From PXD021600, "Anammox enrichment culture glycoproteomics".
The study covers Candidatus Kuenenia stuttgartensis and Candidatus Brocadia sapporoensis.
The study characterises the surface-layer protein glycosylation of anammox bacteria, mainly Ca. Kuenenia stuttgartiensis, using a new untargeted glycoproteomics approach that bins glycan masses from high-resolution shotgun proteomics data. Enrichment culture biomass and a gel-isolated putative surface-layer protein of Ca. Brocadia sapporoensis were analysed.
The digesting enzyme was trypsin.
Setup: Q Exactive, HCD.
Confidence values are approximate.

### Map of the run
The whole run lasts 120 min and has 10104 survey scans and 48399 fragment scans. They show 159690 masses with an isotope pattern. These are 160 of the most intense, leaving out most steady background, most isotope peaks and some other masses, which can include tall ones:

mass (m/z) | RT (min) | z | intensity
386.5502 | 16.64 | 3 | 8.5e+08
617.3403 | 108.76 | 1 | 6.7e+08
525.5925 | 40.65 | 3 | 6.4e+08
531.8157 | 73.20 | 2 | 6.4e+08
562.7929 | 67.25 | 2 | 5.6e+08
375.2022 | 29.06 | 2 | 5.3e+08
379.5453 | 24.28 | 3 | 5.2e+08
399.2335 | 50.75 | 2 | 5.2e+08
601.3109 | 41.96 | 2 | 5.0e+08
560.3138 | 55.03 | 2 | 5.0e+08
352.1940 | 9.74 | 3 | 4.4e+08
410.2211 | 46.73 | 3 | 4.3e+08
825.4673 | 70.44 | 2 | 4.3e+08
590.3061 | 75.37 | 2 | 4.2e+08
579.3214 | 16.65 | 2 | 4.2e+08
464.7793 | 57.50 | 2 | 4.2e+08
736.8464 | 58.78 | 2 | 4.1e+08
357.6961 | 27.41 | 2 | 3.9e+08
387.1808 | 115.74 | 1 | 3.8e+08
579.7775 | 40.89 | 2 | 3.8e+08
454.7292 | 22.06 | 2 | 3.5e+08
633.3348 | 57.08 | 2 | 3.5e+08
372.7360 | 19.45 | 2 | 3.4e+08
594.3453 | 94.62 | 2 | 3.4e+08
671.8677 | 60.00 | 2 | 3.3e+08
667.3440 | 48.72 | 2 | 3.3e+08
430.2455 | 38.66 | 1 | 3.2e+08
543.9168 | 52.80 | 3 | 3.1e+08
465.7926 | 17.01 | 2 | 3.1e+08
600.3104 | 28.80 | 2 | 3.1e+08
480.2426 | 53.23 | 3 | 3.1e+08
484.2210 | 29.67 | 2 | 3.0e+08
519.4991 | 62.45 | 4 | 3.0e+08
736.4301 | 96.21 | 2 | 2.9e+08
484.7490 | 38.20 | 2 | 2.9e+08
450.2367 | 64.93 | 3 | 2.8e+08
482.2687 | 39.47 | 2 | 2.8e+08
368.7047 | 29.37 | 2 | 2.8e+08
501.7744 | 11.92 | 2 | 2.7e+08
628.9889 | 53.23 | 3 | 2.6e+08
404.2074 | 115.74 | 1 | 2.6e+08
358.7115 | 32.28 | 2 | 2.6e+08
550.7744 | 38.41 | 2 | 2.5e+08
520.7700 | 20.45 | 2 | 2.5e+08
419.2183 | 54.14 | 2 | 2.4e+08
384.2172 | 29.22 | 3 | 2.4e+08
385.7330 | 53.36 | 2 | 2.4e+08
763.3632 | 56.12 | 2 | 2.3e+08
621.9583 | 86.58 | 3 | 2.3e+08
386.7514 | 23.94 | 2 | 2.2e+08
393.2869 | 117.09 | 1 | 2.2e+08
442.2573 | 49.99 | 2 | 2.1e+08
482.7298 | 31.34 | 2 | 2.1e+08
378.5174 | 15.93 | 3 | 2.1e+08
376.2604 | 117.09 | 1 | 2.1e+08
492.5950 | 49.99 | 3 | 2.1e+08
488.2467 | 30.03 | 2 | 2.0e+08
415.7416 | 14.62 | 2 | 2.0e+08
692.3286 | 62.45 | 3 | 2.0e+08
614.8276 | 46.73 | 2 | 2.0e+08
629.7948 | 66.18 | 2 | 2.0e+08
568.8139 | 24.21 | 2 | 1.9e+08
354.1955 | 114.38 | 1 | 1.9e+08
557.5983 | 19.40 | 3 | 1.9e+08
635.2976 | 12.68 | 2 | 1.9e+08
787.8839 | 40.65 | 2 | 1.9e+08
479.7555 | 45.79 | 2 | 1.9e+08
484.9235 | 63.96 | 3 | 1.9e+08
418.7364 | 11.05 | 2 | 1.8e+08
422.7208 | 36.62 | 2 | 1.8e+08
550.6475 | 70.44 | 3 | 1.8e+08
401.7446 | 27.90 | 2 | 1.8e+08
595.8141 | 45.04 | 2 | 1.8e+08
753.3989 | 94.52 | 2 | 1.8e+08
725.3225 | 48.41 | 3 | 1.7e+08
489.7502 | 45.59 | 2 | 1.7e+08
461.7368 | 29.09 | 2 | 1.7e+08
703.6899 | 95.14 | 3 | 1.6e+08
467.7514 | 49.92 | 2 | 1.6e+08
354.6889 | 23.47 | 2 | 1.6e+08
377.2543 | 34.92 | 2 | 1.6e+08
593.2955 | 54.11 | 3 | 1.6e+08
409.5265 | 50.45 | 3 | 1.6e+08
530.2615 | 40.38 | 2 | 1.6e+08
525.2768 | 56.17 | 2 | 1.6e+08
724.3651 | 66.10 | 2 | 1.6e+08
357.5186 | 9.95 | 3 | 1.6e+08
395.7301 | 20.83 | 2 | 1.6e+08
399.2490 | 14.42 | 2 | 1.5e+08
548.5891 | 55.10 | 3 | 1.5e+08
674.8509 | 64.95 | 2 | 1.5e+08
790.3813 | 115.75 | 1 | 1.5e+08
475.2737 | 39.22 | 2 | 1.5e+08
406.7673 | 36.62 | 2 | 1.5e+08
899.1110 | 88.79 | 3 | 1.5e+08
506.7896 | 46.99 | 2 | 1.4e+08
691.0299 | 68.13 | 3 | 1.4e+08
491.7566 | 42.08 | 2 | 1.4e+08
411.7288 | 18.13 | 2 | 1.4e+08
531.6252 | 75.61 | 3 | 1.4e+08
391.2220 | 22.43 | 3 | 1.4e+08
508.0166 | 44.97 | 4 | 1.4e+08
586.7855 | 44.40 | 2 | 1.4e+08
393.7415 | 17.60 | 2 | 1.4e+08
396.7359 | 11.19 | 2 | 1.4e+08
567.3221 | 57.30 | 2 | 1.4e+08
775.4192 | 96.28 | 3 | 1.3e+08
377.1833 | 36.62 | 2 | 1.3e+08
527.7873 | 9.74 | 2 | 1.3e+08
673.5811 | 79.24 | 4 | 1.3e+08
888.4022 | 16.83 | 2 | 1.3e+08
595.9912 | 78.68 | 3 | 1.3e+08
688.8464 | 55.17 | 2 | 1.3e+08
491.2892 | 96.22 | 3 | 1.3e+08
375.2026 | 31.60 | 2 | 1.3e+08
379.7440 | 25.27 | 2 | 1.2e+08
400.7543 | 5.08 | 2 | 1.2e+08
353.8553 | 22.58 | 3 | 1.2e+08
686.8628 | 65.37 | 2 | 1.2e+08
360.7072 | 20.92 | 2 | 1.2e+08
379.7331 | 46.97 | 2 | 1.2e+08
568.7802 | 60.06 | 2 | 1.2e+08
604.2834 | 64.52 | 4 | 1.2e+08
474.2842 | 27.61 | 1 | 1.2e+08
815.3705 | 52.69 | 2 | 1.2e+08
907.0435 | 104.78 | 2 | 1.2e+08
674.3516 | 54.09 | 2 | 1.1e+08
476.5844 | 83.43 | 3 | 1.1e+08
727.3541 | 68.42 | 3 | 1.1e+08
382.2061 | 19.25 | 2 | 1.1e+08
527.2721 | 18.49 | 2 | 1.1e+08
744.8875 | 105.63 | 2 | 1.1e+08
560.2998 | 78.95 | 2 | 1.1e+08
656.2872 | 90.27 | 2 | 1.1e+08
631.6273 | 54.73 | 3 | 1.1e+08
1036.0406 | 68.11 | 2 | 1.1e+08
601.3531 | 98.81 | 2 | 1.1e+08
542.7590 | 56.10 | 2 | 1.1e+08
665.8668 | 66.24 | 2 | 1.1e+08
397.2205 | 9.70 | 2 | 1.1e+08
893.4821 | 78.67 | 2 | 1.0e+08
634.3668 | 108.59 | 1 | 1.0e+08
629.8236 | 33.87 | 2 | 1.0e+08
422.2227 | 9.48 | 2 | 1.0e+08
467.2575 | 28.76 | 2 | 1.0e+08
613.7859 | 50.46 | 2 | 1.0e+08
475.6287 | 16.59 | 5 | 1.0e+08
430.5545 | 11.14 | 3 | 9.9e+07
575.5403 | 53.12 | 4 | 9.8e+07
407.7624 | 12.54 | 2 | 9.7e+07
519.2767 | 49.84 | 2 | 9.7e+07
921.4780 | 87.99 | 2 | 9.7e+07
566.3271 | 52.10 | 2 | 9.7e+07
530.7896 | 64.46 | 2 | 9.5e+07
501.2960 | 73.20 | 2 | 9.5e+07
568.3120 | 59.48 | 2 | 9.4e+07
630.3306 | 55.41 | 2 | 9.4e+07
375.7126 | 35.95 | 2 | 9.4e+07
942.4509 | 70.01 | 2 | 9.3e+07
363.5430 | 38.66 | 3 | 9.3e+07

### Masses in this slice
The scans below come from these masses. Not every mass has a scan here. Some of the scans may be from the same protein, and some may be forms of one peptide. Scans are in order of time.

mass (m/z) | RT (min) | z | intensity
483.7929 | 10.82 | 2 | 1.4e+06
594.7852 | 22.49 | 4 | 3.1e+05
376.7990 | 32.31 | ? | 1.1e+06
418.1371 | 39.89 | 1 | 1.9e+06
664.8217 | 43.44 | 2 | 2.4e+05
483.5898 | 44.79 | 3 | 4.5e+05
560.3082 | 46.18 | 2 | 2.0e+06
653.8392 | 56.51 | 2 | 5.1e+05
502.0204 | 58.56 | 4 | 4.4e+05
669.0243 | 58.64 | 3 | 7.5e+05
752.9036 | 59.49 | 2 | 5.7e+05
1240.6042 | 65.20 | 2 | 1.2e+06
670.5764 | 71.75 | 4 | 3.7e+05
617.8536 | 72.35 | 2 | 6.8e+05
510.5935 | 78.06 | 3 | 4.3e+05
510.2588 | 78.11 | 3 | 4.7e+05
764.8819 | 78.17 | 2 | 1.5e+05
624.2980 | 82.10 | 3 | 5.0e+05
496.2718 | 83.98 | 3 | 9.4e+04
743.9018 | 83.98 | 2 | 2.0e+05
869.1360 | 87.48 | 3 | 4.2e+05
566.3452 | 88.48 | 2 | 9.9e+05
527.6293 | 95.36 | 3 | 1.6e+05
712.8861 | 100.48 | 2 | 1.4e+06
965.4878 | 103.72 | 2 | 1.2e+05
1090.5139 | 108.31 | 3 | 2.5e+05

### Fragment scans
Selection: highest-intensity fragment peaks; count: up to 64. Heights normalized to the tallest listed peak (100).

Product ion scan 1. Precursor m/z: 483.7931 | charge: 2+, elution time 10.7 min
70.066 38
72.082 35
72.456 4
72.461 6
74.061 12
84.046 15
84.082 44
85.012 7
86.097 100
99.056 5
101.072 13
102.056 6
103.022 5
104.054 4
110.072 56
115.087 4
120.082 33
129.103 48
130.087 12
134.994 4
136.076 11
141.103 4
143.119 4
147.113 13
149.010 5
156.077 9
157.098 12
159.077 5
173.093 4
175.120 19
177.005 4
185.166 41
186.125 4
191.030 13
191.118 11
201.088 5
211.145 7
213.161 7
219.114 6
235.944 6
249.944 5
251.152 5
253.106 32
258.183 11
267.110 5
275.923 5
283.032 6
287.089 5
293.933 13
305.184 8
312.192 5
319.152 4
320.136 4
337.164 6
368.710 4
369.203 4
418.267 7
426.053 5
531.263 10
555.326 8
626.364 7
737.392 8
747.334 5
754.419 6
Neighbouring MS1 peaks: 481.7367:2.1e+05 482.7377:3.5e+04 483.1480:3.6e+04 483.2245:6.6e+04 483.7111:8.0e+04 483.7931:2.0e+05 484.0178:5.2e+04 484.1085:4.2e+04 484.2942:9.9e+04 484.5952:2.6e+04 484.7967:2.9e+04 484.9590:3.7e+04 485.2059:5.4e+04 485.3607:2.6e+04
Shortlist:
  IVQAHLGTK	very high, 99%
From: Putative glucosylglycerate synthase (KsCSTR_46950, Q1PW44, Kuenenia stuttgartiensis)
What each peak is: y1+ at 147.113; y3+ at 305.184; y4+ at 418.267; y5+ at 555.326; y6+ at 626.364; y7+ at 754.419; b2+ at 213.161; y1-H2O+ at 129.103; y1-NH3+ at 130.087; y7-NH3+ at 737.392; y7-H2O++ at 368.710; y7-NH3++ at 369.203; a2+ at 185.166; int. QAH at 337.164; imm. V at 72.082; imm. T at 74.061; imm. Q-NH3 at 84.046; imm. K-NH3 at 84.082; imm. L/I at 86.097; imm. Q at 101.072; imm. H at 110.072

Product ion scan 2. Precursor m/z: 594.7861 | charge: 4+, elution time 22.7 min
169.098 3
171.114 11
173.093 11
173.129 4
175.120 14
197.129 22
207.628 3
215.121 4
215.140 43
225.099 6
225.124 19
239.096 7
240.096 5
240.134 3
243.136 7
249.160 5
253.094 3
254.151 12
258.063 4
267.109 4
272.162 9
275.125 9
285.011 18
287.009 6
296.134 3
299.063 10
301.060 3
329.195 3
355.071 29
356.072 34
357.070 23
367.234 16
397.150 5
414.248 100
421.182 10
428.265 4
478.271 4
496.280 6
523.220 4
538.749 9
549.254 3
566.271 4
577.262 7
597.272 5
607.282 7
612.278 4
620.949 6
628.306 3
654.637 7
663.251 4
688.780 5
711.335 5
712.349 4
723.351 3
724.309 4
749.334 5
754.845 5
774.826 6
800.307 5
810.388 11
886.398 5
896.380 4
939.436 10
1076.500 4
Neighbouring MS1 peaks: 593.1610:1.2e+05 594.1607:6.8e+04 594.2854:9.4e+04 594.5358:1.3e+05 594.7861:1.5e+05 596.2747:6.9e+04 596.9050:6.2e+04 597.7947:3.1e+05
Shortlist: not identified

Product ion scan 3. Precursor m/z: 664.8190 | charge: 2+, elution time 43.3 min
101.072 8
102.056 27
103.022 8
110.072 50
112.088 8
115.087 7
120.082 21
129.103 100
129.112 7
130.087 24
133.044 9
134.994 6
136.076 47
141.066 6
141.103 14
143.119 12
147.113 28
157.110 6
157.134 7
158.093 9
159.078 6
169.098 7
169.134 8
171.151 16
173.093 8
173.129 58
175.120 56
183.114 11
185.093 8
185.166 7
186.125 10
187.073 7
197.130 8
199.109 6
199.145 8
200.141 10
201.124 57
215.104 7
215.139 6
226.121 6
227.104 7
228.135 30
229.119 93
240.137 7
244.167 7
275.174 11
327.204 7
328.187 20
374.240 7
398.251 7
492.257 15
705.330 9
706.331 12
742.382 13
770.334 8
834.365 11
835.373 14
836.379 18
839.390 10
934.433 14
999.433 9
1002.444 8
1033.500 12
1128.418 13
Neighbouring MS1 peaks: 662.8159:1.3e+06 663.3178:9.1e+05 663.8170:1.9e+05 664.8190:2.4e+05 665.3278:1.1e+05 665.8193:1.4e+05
Shortlist: unassigned

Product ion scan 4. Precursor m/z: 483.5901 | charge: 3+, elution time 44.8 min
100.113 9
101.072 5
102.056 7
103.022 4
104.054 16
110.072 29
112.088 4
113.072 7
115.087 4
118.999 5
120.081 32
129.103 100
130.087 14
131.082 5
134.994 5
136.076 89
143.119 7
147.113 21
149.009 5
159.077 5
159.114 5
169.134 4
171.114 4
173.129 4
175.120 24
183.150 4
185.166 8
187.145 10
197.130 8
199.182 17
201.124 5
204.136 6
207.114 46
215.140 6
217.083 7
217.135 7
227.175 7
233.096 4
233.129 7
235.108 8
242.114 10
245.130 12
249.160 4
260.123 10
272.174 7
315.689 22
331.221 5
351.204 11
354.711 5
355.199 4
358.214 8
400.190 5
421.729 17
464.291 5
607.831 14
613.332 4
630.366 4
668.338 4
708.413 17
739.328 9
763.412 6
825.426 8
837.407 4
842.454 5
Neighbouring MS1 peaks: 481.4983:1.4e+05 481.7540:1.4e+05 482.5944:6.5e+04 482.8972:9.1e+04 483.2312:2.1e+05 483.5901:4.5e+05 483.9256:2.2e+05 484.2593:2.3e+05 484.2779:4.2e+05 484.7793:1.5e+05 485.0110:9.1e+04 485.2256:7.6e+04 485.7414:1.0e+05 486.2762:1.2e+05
Shortlist:
  AYSATIPDGIERR	high, 90%
From: Putative glucosylglycerate synthase (KsCSTR_46950, Q1PW44, Kuenenia stuttgartiensis)
What each peak is: y1+ at 175.120; y2+ at 331.221; y5+ at 630.366; y5++ at 315.689; y7+ at 842.454; y7++ at 421.729; y11++ at 607.831; b2+ at 235.108; y7-NH3+ at 825.426; a2+ at 207.114; int. SAT-H2O at 242.114; int. SAT at 260.123; int. PDGIER at 668.338; imm. E at 102.056; imm. R-NH3 at 112.088; imm. Y at 136.076

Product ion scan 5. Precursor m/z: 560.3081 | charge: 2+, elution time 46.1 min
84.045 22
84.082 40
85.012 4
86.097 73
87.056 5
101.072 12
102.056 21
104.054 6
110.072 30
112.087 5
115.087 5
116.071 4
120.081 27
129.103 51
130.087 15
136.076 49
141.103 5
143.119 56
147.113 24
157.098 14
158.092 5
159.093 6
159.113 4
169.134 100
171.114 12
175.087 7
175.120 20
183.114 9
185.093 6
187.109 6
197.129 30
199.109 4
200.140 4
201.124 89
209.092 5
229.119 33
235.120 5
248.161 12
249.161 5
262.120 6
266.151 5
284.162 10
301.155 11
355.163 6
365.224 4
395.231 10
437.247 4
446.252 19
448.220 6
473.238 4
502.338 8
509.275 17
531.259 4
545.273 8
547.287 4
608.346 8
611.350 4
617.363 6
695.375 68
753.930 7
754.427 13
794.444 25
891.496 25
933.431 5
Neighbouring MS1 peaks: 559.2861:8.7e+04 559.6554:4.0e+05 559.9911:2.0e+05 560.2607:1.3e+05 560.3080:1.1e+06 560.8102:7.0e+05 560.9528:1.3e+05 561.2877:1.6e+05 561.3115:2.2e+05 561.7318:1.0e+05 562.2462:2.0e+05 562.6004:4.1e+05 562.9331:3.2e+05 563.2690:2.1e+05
Shortlist:
  VEPVSVNFTK	very high, 99%
From: Putative glucosylglycerate synthase (KsCSTR_46950, Q1PW44, Kuenenia stuttgartiensis)
What each peak is: y1+ at 147.113; y2+ at 248.161; y3+ at 395.231; y4+ at 509.275; y5+ at 608.346; y6+ at 695.375; y7+ at 794.444; y8+ at 891.496; y8++ at 446.252; b2+ at 229.119; y1-H2O+ at 129.103; y1-NH3+ at 130.087; y8-H2O++ at 437.247; a2+ at 201.124; int. PVS-H2O at 266.151; int. PVS at 284.162; int. SVN at 301.155; int. SVNF at 448.220; imm. E-H2O at 84.045; imm. K-NH3 at 84.082; imm. N at 87.056; imm. E at 102.056; imm. F at 120.081

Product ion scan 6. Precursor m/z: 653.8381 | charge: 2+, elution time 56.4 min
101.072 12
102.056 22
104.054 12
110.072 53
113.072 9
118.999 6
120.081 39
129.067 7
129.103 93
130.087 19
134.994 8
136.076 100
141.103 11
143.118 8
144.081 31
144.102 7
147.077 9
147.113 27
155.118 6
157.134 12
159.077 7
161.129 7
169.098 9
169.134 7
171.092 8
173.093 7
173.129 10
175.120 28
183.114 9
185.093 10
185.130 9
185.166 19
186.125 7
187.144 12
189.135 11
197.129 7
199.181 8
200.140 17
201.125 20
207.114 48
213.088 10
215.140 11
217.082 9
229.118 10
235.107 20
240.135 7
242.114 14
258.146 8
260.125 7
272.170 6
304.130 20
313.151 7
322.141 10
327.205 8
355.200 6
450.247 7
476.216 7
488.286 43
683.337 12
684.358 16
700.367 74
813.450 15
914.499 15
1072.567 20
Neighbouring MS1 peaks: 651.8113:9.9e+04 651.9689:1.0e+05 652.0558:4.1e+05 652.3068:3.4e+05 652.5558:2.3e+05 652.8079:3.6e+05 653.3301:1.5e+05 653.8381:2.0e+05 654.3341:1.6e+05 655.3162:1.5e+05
Relative to scan 4, this peptide measures about 142.09 Da lighter. The peaks in common include scan 4's b2+ and y1+. Shifted by that mass: scan 4's y5+ to 488.286 (y4+ here), y7+ to 700.367 (y6+ here).
Shortlist:
  AYSATIPDGIE(me)R	moderate, 80%
  AYSATIPDGIER(me)	very low, 5%
Too few site-determining ions to place the modification firmly.
From: Putative glucosylglycerate synthase (KsCSTR_46950, Q1PW44, Kuenenia stuttgartiensis)
What each peak is, assuming the first: y1+ at 175.120; y4+ at 488.286; y6+ at 700.367; y7+ at 813.450; y8+ at 914.499; y10+ at 1072.567; b2+ at 235.107; b3+ at 322.141; y6-NH3+ at 683.337; b3-H2O+ at 304.130; b5-H2O+ at 476.216; a2+ at 207.114; int. SAT-H2O at 242.114; int. SAT at 260.125; imm. Y at 136.076

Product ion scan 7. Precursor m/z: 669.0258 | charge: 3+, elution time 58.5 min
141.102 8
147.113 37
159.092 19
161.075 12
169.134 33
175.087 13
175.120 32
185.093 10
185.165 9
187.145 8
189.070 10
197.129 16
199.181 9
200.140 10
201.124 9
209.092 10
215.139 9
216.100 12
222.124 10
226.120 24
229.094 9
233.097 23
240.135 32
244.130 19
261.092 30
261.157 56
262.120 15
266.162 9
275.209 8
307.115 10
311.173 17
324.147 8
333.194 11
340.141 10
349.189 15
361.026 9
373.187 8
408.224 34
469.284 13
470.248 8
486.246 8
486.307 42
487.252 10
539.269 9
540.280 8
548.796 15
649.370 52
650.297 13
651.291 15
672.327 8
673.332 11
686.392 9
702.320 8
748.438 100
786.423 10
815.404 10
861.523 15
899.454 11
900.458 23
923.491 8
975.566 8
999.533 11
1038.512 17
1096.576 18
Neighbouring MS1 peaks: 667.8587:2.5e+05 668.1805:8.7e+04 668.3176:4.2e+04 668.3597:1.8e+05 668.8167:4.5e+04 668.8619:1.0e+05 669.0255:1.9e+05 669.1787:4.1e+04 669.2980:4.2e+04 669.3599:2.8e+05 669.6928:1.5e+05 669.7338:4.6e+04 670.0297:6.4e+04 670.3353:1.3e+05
Shortlist:
  HKYDGTITNNIVYPLTR	very high, 99%
From: Putative glucosylglycerate synthase (KsCSTR_46950, Q1PW44, Kuenenia stuttgartiensis)
What each peak is: y1+ at 175.120; y4+ at 486.307; y5+ at 649.370; y6+ at 748.438; y7+ at 861.523; y8+ at 975.566; b2+ at 266.162; b6+ at 702.320; b7+ at 815.404; y4-NH3+ at 469.284

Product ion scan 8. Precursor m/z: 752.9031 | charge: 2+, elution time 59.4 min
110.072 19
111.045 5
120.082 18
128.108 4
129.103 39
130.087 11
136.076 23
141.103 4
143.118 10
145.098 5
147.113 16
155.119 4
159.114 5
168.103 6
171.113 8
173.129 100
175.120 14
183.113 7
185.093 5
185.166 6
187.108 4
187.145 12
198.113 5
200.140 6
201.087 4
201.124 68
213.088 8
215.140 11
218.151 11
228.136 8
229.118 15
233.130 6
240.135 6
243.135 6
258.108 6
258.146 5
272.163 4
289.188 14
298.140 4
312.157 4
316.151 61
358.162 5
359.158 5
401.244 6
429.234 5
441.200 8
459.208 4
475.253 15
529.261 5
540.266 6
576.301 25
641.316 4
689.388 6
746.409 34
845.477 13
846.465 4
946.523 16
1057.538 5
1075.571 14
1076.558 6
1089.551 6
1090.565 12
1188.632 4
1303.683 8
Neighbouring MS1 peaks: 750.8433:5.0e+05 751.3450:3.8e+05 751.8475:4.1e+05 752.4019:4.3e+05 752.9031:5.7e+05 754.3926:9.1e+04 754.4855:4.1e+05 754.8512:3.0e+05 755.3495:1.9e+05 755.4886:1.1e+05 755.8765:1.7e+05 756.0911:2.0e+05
Shortlist:
  TVDIETVGITGEAAK as its M+1 isotope	very high, 99%
From: Putative glucosylglycerate synthase (KsCSTR_46950, Q1PW44, Kuenenia stuttgartiensis)
What each peak is: y1+ at 147.113; y2+ at 218.151; y3+ at 289.188; y5+ at 475.253; y6+ at 576.301; y7+ at 689.388; y8+ at 746.409; y9+ at 845.477; y10+ at 946.523; y11+ at 1075.571; y13+ at 1303.683; b2+ at 201.124; b3+ at 316.151; b4+ at 429.234; y1-H2O+ at 129.103; y1-NH3+ at 130.087; y2-H2O+ at 200.140; y3-NH3+ at 272.163; b2-H2O+ at 183.113; b3-H2O+ at 298.140; b5-H2O+ at 540.266; b6-H2O+ at 641.316; a2+ at 173.129; a4+ at 401.244; int. GI-CO at 143.118; int. GI at 171.113; int. IT-CO at 187.145; int. EA at 201.087; int. IT at 215.140; int. DI at 229.118; int. TVG-H2O at 240.135; int. IE at 243.135; int. GEA at 258.108; int. TVG at 258.146; int. DIE at 358.162; int. TGEA at 359.158; int. DIET at 459.208

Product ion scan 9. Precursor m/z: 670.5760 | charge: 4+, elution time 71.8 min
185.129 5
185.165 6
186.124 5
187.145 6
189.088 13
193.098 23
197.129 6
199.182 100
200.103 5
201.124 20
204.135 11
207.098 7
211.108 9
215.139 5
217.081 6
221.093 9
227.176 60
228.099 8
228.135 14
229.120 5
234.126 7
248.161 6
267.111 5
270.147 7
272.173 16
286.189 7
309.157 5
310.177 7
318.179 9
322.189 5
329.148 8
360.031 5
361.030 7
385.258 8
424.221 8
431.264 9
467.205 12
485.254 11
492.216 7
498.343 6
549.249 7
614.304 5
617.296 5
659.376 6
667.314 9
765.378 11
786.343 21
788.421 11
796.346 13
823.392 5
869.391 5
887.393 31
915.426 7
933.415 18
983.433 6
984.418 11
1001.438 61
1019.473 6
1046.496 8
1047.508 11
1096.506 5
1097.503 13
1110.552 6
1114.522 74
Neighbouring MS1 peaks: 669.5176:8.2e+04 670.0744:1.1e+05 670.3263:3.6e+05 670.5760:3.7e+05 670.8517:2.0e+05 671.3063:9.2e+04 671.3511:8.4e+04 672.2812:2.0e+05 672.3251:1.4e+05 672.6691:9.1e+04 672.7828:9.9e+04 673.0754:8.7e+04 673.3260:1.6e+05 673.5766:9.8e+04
Shortlist: none found
Some peaks fit a peptide that may have been co-isolated: LILNTDGEYFR (2+, m/z 670.85): b2+ at 227.176; y2+ at 322.189; y3+ at 485.254; y6+ at 786.343; y7+ at 887.393; y8+ at 1001.438; y9+ at 1114.522

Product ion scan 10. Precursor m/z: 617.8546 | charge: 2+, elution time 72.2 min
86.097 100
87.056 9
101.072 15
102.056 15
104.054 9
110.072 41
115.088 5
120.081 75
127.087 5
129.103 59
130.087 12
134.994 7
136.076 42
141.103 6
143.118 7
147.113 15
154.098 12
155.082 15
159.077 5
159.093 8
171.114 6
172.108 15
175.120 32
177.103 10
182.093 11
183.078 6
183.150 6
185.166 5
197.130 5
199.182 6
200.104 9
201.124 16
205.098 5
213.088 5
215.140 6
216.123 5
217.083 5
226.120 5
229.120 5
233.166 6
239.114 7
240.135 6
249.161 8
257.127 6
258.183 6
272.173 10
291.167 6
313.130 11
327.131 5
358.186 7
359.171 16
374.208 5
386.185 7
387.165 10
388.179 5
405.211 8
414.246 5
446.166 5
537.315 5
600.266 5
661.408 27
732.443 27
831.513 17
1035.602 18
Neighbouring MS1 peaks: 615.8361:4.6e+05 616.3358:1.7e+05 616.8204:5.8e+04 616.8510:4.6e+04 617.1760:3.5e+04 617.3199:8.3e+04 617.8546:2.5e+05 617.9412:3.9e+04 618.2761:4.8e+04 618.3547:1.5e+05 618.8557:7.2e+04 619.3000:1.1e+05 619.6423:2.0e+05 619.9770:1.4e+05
Shortlist:
  QAGFVAPLYLR	very high, 99%
From: Putative glucosylglycerate synthase (KsCSTR_46950, Q1PW44, Kuenenia stuttgartiensis)
What each peak is: y1+ at 175.120; y5+ at 661.408; y6+ at 732.443; y7+ at 831.513; y9+ at 1035.602; b2+ at 200.104; b3+ at 257.127; b2-H2O+ at 182.093; b2-NH3+ at 183.078; b3-H2O+ at 239.114; b4-H2O+ at 386.185; b4-NH3+ at 387.165; a1+ at 101.072; a2+ at 172.108; int. VA-CO at 143.118; int. VA at 171.114; int. GF-CO at 177.103; int. GF at 205.098; int. PLY at 374.208; imm. L/I at 86.097; imm. F at 120.081; imm. Y at 136.076

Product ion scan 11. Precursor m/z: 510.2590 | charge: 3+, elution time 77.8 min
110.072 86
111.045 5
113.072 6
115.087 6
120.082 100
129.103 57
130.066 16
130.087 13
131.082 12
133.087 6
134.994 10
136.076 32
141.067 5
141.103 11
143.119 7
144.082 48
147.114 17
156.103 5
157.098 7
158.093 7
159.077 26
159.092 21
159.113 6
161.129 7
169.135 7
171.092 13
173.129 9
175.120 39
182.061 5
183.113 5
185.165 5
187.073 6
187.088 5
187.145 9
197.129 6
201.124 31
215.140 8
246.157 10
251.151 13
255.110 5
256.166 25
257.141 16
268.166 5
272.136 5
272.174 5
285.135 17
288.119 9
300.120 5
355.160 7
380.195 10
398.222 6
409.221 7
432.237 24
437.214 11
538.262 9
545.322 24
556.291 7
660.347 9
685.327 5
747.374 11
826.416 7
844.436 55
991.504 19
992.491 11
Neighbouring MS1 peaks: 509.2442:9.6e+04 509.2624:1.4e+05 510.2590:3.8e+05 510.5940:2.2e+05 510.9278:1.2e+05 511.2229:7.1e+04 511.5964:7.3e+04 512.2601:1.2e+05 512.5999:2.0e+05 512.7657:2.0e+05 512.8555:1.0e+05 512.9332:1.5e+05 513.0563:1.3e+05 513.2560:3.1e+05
Shortlist:
  TGEIHFPSDLWAR	very high, 99%
From: Putative glucosylglycerate synthase (KsCSTR_46950, Q1PW44, Kuenenia stuttgartiensis)
What each peak is: y1+ at 175.120; y2+ at 246.157; y3+ at 432.237; y4+ at 545.322; y5+ at 660.347; y6+ at 747.374; y7+ at 844.436; y8+ at 991.504; b2+ at 159.077; b3+ at 288.119; b5+ at 538.262; b6+ at 685.327; y1-NH3+ at 158.093; y7-H2O+ at 826.416; b2-H2O+ at 141.067; a2+ at 131.082; int. GE at 187.073; int. IH at 251.151; int. HF-CO at 257.141; int. HF at 285.135; int. PSD at 300.120; int. EIH at 380.195; int. IHF at 398.222; int. GEIH at 437.214; imm. H at 110.072; imm. F at 120.082; imm. W at 159.092

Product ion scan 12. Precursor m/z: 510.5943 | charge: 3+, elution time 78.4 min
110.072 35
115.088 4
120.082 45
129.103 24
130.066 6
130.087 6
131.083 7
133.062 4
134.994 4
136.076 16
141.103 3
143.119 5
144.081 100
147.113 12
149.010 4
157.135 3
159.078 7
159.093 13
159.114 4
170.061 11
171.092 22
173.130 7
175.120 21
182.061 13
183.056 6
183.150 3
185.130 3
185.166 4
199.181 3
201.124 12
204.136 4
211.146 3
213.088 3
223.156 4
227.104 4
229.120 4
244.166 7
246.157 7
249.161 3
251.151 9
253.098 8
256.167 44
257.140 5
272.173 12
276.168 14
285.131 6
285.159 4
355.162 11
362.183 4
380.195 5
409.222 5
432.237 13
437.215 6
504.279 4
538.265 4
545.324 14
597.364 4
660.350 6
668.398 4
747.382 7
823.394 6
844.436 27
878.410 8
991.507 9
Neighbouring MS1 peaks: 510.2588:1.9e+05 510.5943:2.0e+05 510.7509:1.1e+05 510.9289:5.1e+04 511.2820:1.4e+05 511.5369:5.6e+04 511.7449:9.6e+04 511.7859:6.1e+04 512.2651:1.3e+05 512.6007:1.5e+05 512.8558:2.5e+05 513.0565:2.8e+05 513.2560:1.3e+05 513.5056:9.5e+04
Shortlist:
  TGEIHFPSDLWAR as its M+1 isotope	very high, 99%
From: Putative glucosylglycerate synthase (KsCSTR_46950, Q1PW44, Kuenenia stuttgartiensis)
What each peak is: y1+ at 175.120; y2+ at 246.157; y3+ at 432.237; y4+ at 545.324; y5+ at 660.350; y6+ at 747.382; y7+ at 844.436; y8+ at 991.507; b2+ at 159.078; b5+ at 538.265; a2+ at 131.083; int. EIH-H2O at 362.183; int. EIH at 380.195; int. GEIH at 437.215; imm. H at 110.072; imm. F at 120.082; imm. W at 159.093

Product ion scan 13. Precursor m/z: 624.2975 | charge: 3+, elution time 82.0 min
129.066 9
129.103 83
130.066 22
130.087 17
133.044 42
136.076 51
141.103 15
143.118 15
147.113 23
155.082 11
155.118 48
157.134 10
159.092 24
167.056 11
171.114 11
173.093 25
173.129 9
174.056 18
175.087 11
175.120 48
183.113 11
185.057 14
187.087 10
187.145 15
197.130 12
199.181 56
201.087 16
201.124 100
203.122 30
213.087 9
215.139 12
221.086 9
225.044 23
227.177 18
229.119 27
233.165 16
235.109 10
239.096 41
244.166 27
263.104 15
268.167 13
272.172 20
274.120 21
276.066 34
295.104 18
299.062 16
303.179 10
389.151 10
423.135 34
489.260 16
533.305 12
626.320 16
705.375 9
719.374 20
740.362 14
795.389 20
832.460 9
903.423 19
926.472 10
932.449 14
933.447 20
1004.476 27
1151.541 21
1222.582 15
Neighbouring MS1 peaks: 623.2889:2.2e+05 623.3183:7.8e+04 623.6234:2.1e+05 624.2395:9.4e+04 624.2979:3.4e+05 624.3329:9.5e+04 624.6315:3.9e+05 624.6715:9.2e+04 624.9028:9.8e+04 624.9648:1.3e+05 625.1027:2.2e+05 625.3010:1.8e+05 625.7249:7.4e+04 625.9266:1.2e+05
Shortlist:
  ILC(cam)DFAFTYNHWQR	very high, 99%
From: Putative glucosylglycerate synthase (KsCSTR_46950, Q1PW44, Kuenenia stuttgartiensis)
What each peak is: y1+ at 175.120; y2+ at 303.179; y3+ at 489.260; y4+ at 626.320; y5+ at 740.362; y6+ at 903.423; y7+ at 1004.476; y8+ at 1151.541; y9+ at 1222.582; b2+ at 227.177; a2+ at 199.181; int. LC(cam)D at 389.151; int. C(cam)DF at 423.135; imm. C(cam) at 133.044; imm. Y at 136.076; imm. W at 159.092

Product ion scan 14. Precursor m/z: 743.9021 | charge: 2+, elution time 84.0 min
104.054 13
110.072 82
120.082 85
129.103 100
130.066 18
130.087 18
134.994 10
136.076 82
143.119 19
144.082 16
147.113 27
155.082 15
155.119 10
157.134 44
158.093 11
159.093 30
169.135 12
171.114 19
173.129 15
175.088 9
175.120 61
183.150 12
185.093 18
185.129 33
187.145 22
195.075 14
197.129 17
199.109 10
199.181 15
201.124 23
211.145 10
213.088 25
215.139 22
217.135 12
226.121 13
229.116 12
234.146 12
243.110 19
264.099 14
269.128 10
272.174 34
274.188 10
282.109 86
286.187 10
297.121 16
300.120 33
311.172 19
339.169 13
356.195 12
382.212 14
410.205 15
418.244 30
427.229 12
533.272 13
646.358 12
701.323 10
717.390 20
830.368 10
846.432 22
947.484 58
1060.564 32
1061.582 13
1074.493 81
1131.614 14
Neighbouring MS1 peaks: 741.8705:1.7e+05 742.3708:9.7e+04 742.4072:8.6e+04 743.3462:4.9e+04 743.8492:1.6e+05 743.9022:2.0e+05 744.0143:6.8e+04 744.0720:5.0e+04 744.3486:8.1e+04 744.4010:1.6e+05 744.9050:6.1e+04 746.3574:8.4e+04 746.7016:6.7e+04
Shortlist:
  ALGNALTEALDATAR	very high, 99%
From: ATP synthase subunit c (ATPE, Q1PVR3, Kuenenia stuttgartiensis)
What each peak is: y1+ at 175.120; y4+ at 418.244; y5+ at 533.272; y6+ at 646.358; y7+ at 717.390; y8+ at 846.432; y9+ at 947.484; y10+ at 1060.564; y11+ at 1131.614; b2+ at 185.129; b4+ at 356.195; b5+ at 427.229; y1-NH3+ at 158.093; b4-NH3+ at 339.169; b5-NH3+ at 410.205; a2+ at 157.134; int. GNA at 243.110

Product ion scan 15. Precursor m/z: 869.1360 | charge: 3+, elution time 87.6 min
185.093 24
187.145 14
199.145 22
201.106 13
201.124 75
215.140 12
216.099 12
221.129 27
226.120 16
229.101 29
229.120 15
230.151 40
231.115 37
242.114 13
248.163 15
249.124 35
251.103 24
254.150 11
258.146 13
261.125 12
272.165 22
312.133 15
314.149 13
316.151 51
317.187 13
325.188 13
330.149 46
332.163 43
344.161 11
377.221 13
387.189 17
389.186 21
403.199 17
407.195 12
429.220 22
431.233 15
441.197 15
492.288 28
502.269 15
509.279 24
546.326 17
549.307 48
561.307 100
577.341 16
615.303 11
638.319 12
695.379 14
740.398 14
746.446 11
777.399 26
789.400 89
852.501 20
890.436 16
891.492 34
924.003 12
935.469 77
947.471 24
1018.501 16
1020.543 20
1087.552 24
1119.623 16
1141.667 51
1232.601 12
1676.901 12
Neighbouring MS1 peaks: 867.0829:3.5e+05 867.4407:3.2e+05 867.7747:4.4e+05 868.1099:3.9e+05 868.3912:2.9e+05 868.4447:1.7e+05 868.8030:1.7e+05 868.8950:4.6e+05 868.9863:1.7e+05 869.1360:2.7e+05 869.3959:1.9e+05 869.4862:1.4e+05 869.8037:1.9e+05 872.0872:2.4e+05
Shortlist:
  TVDIETVGITGEAAKVEPVSVNFTK as its M+1 isotope	high, 90%
From: Putative glucosylglycerate synthase (KsCSTR_46950, Q1PW44, Kuenenia stuttgartiensis)
What each peak is: y2+ at 248.163; y4+ at 509.279; y6+ at 695.379; y8+ at 891.492; y9+ at 1020.543; y10+ at 1119.623; y16+ at 1676.901; y18++ at 924.003; b2+ at 201.124; b3+ at 316.151; y2-H2O+ at 230.151; y3-H2O+ at 377.221; y7-NH3+ at 777.399; y9-NH3++ at 502.269; b7-H2O+ at 740.398; int. GIT-H2O at 254.150; int. TVG at 258.146; int. GIT at 272.165; int. ETVG at 387.189

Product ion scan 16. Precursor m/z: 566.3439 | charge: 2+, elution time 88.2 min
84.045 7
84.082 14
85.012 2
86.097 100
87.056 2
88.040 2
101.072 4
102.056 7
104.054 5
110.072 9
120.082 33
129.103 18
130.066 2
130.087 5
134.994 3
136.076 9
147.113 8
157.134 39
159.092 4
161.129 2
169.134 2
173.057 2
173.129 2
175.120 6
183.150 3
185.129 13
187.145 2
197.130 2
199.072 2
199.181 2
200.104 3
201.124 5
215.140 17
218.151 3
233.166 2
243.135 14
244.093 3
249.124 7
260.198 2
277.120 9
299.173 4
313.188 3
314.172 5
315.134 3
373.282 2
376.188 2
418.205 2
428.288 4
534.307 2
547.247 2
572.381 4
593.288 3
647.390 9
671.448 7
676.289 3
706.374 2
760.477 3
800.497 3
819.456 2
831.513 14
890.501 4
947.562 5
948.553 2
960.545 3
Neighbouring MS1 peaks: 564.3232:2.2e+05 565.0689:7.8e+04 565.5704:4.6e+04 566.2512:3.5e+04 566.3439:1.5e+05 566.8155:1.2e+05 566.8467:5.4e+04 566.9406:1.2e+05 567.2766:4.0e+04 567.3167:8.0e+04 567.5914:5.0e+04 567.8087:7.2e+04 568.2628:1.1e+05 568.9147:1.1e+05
Shortlist:
  AIFEVAQLLK	very high, 99%
From: Putative glucosylglycerate synthase (KsCSTR_46950, Q1PW44, Kuenenia stuttgartiensis)
What each peak is: y1+ at 147.113; y2+ at 260.198; y3+ at 373.282; y5+ at 572.381; y6+ at 671.448; y7+ at 800.497; y8+ at 947.562; b2+ at 185.129; y1-H2O+ at 129.103; y1-NH3+ at 130.087; a2+ at 157.134; int. AQ at 200.104; int. FE-CO at 249.124; int. FE at 277.120; int. VAQ at 299.173; int. AQL at 313.188; int. FEV at 376.188; imm. E-H2O at 84.045; imm. K-NH3 at 84.082; imm. L/I at 86.097; imm. Q at 101.072; imm. E at 102.056; imm. F at 120.082

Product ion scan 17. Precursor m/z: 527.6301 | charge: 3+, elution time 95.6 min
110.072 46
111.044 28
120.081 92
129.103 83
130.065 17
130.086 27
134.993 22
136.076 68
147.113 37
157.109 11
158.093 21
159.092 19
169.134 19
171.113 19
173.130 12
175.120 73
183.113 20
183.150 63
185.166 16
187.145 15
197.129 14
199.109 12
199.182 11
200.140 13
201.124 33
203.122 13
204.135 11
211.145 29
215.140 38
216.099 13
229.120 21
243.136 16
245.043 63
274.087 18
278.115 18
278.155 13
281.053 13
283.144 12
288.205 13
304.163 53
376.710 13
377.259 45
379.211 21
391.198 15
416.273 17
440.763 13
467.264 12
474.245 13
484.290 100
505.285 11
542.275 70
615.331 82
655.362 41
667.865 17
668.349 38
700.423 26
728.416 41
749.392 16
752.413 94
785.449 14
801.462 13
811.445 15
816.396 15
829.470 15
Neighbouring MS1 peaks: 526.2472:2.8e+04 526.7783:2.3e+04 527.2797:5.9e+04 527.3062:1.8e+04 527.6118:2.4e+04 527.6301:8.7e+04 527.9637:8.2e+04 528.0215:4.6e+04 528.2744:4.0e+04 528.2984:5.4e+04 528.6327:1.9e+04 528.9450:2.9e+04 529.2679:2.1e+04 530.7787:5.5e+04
Shortlist:
  RLVDMLTPLYFGR	very high, 99%
From: Putative glucosylglycerate synthase (KsCSTR_46950, Q1PW44, Kuenenia stuttgartiensis)
What each peak is: y1+ at 175.120; y3+ at 379.211; y4+ at 542.275; y5+ at 655.362; y6+ at 752.413; y6++ at 376.710; b4+ at 484.290; b5+ at 615.331; b6+ at 728.416; b7+ at 829.470; y1-H2O+ at 157.109; y1-NH3+ at 158.093; b4-NH3+ at 467.264; a6+ at 700.423; imm. F at 120.081; imm. Y at 136.076

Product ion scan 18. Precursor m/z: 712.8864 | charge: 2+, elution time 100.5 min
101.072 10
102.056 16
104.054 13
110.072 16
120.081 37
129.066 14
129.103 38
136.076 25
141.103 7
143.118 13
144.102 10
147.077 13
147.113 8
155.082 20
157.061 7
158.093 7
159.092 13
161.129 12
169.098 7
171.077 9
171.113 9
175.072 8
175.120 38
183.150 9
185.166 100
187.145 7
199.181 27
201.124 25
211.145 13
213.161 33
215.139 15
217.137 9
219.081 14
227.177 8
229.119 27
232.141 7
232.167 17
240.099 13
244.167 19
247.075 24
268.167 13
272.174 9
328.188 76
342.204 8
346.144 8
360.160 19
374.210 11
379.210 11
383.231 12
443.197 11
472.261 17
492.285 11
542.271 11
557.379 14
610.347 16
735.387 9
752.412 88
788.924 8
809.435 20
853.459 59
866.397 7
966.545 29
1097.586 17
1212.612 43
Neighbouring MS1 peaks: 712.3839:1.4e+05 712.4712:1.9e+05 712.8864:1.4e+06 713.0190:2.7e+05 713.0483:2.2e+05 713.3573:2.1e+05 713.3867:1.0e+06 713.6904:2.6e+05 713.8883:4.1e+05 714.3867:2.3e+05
Compared with scan 17, this peptide measures about 156.11 Da lighter. Recurring here: that scan's y1+, y3+, y4+ and y6+. Shifted by that mass: that scan's b4+ to 328.188 (b3+ here).
Shortlist:
  LVDMLTPLYFGR	very high, 99%
From: Putative glucosylglycerate synthase (KsCSTR_46950, Q1PW44, Kuenenia stuttgartiensis)
What each peak is: y1+ at 175.120; y2+ at 232.141; y3+ at 379.210; y4+ at 542.271; y6+ at 752.412; y7+ at 853.459; y8+ at 966.545; y9+ at 1097.586; y10+ at 1212.612; b2+ at 213.161; b3+ at 328.188; y1-NH3+ at 158.093; y6-NH3+ at 735.387; a2+ at 185.166; int. PL-CO at 183.150; int. LT-CO at 187.145; int. PL at 211.145; int. LT at 215.139; int. DM-CO at 219.081; int. DM at 247.075; int. VDM at 346.144; int. DML at 360.160; int. PLY at 374.210; imm. M at 104.054; imm. F at 120.081; imm. Y at 136.076

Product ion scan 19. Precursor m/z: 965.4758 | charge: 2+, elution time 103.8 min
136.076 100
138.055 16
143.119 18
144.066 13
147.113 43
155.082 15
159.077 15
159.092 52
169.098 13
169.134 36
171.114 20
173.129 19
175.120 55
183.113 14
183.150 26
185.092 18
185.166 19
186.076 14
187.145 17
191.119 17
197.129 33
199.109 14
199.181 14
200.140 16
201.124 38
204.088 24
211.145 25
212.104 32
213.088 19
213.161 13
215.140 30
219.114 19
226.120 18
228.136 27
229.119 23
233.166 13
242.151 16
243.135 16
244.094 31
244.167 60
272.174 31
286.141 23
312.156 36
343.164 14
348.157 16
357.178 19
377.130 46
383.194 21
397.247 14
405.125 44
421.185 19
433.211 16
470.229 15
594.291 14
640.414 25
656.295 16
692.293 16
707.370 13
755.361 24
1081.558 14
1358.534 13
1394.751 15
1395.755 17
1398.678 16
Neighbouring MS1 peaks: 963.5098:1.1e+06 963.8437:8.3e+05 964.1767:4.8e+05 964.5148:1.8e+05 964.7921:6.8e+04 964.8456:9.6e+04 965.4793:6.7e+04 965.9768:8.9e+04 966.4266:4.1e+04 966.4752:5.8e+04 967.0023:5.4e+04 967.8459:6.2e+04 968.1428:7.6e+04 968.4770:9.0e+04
Shortlist:
  FGIDVWMTTTALNEGFK	high, 90%
From: Putative glucosylglycerate synthase (KsCSTR_46950, Q1PW44, Kuenenia stuttgartiensis)
What each peak is: y1+ at 147.113; y5+ at 594.291; y6+ at 707.370; y10+ at 1081.558; y12+ at 1398.678; b4+ at 433.211; imm. W at 159.092

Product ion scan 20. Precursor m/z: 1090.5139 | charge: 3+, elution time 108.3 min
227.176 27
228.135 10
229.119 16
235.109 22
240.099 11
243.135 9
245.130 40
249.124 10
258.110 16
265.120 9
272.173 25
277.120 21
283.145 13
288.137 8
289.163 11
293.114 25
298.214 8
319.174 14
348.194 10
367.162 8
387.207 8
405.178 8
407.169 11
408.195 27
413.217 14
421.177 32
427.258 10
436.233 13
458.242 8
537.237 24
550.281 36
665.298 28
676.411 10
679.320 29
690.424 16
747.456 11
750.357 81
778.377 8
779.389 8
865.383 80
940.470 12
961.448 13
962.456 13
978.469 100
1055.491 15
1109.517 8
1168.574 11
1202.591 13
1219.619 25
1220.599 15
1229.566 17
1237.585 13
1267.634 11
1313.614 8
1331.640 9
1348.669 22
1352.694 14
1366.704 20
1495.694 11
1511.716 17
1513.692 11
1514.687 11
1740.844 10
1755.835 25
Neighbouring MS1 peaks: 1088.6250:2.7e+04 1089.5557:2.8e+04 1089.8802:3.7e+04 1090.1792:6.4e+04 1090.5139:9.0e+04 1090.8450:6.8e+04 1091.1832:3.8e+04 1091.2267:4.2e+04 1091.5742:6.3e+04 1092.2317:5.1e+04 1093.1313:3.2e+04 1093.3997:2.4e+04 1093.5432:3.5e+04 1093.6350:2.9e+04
Shortlist:
  LLAEFSDGFEQFEPFYEQILDAENFNR as its M+1 isotope	very high, 99%
From: Putative glucosylglycerate synthase (KsCSTR_46950, Q1PW44, Kuenenia stuttgartiensis)
What each peak is: y2+ at 289.163; y3+ at 436.233; y4+ at 550.281; y5+ at 679.320; y6+ at 750.357; y7+ at 865.383; y8+ at 978.469; y10+ at 1219.619; y11+ at 1348.669; y12+ at 1511.716; y14+ at 1755.835; b2+ at 227.176; b3+ at 298.214; b4+ at 427.258; b10+ at 1109.517; b11+ at 1237.585; b13+ at 1513.692; y6-NH3++ at 367.162; y8-NH3+ at 961.448; y10-NH3+ at 1202.591; y11-NH3+ at 1331.640; b9-H2O+ at 962.456; b13-H2O+ at 1495.694; int. LD at 229.119; int. FS at 235.109; int. EQ-H2O at 240.099; int. PF at 245.130; int. EF-CO at 249.124; int. EQ at 258.110; int. YE-CO at 265.120; int. EF at 277.120; int. YE at 293.114; int. FEQ at 405.178; int. PFY at 408.195; int. YEQ at 421.177; int. EPFY at 537.237; int. PFYEQ at 665.298; int. PFYEQI at 778.377; b13+ iso1 at 1514.687

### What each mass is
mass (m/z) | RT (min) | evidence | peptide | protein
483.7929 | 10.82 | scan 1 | IVQAHLGTK | Putative glucosylglycerate synthase (Q1PW44)
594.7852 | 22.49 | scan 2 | no label | -
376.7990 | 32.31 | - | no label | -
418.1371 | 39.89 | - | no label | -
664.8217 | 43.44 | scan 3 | no label | -
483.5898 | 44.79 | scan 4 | AYSATIPDGIERR | Putative glucosylglycerate synthase (Q1PW44)
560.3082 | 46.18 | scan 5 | VEPVSVNFTK | Putative glucosylglycerate synthase (Q1PW44)
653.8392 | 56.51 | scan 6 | AYSATIPDGIE(me)R (site uncertain) | Putative glucosylglycerate synthase (Q1PW44)
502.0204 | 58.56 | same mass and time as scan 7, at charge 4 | HKYDGTITNNIVYPLTR | Putative glucosylglycerate synthase (Q1PW44)
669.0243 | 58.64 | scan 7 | HKYDGTITNNIVYPLTR | Putative glucosylglycerate synthase (Q1PW44)
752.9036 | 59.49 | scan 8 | TVDIETVGITGEAAK as its M+1 isotope | Putative glucosylglycerate synthase (Q1PW44)
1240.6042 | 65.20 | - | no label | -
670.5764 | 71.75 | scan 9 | no label | -
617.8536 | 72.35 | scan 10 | QAGFVAPLYLR | Putative glucosylglycerate synthase (Q1PW44)
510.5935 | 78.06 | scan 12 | TGEIHFPSDLWAR as its M+1 isotope | Putative glucosylglycerate synthase (Q1PW44)
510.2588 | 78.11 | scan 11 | TGEIHFPSDLWAR | Putative glucosylglycerate synthase (Q1PW44)
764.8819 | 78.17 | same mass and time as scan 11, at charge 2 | TGEIHFPSDLWAR | Putative glucosylglycerate synthase (Q1PW44)
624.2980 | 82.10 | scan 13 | ILC(cam)DFAFTYNHWQR | Putative glucosylglycerate synthase (Q1PW44)
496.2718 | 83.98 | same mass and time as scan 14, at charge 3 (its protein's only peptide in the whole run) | ALGNALTEALDATAR | ATPE (rests on one peptide)
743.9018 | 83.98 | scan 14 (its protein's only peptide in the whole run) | ALGNALTEALDATAR | ATPE (rests on one peptide)
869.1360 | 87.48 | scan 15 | TVDIETVGITGEAAKVEPVSVNFTK as its M+1 isotope | Putative glucosylglycerate synthase (Q1PW44)
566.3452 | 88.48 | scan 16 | AIFEVAQLLK | Putative glucosylglycerate synthase (Q1PW44)
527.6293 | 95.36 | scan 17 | RLVDMLTPLYFGR | Putative glucosylglycerate synthase (Q1PW44)
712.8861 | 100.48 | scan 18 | LVDMLTPLYFGR | Putative glucosylglycerate synthase (Q1PW44)
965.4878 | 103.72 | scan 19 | FGIDVWMTTTALNEGFK | Putative glucosylglycerate synthase (Q1PW44)
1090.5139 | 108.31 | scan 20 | LLAEFSDGFEQFEPFYEQILDAENFNR as its M+1 isotope | Putative glucosylglycerate synthase (Q1PW44)

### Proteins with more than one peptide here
- Scans 1, 4, 5, 6, 7, 8, 10, 11, 12, 13, 15, 16, 17, 18, 19 and 20: 15 peptides of Putative glucosylglycerate synthase (KsCSTR_46950, Q1PW44, Kuenenia stuttgartiensis). These scans cover residues 78-90, 106-115, 145-172, 210-235, 274-325, 336-362 and 366-378 of its 419 residues.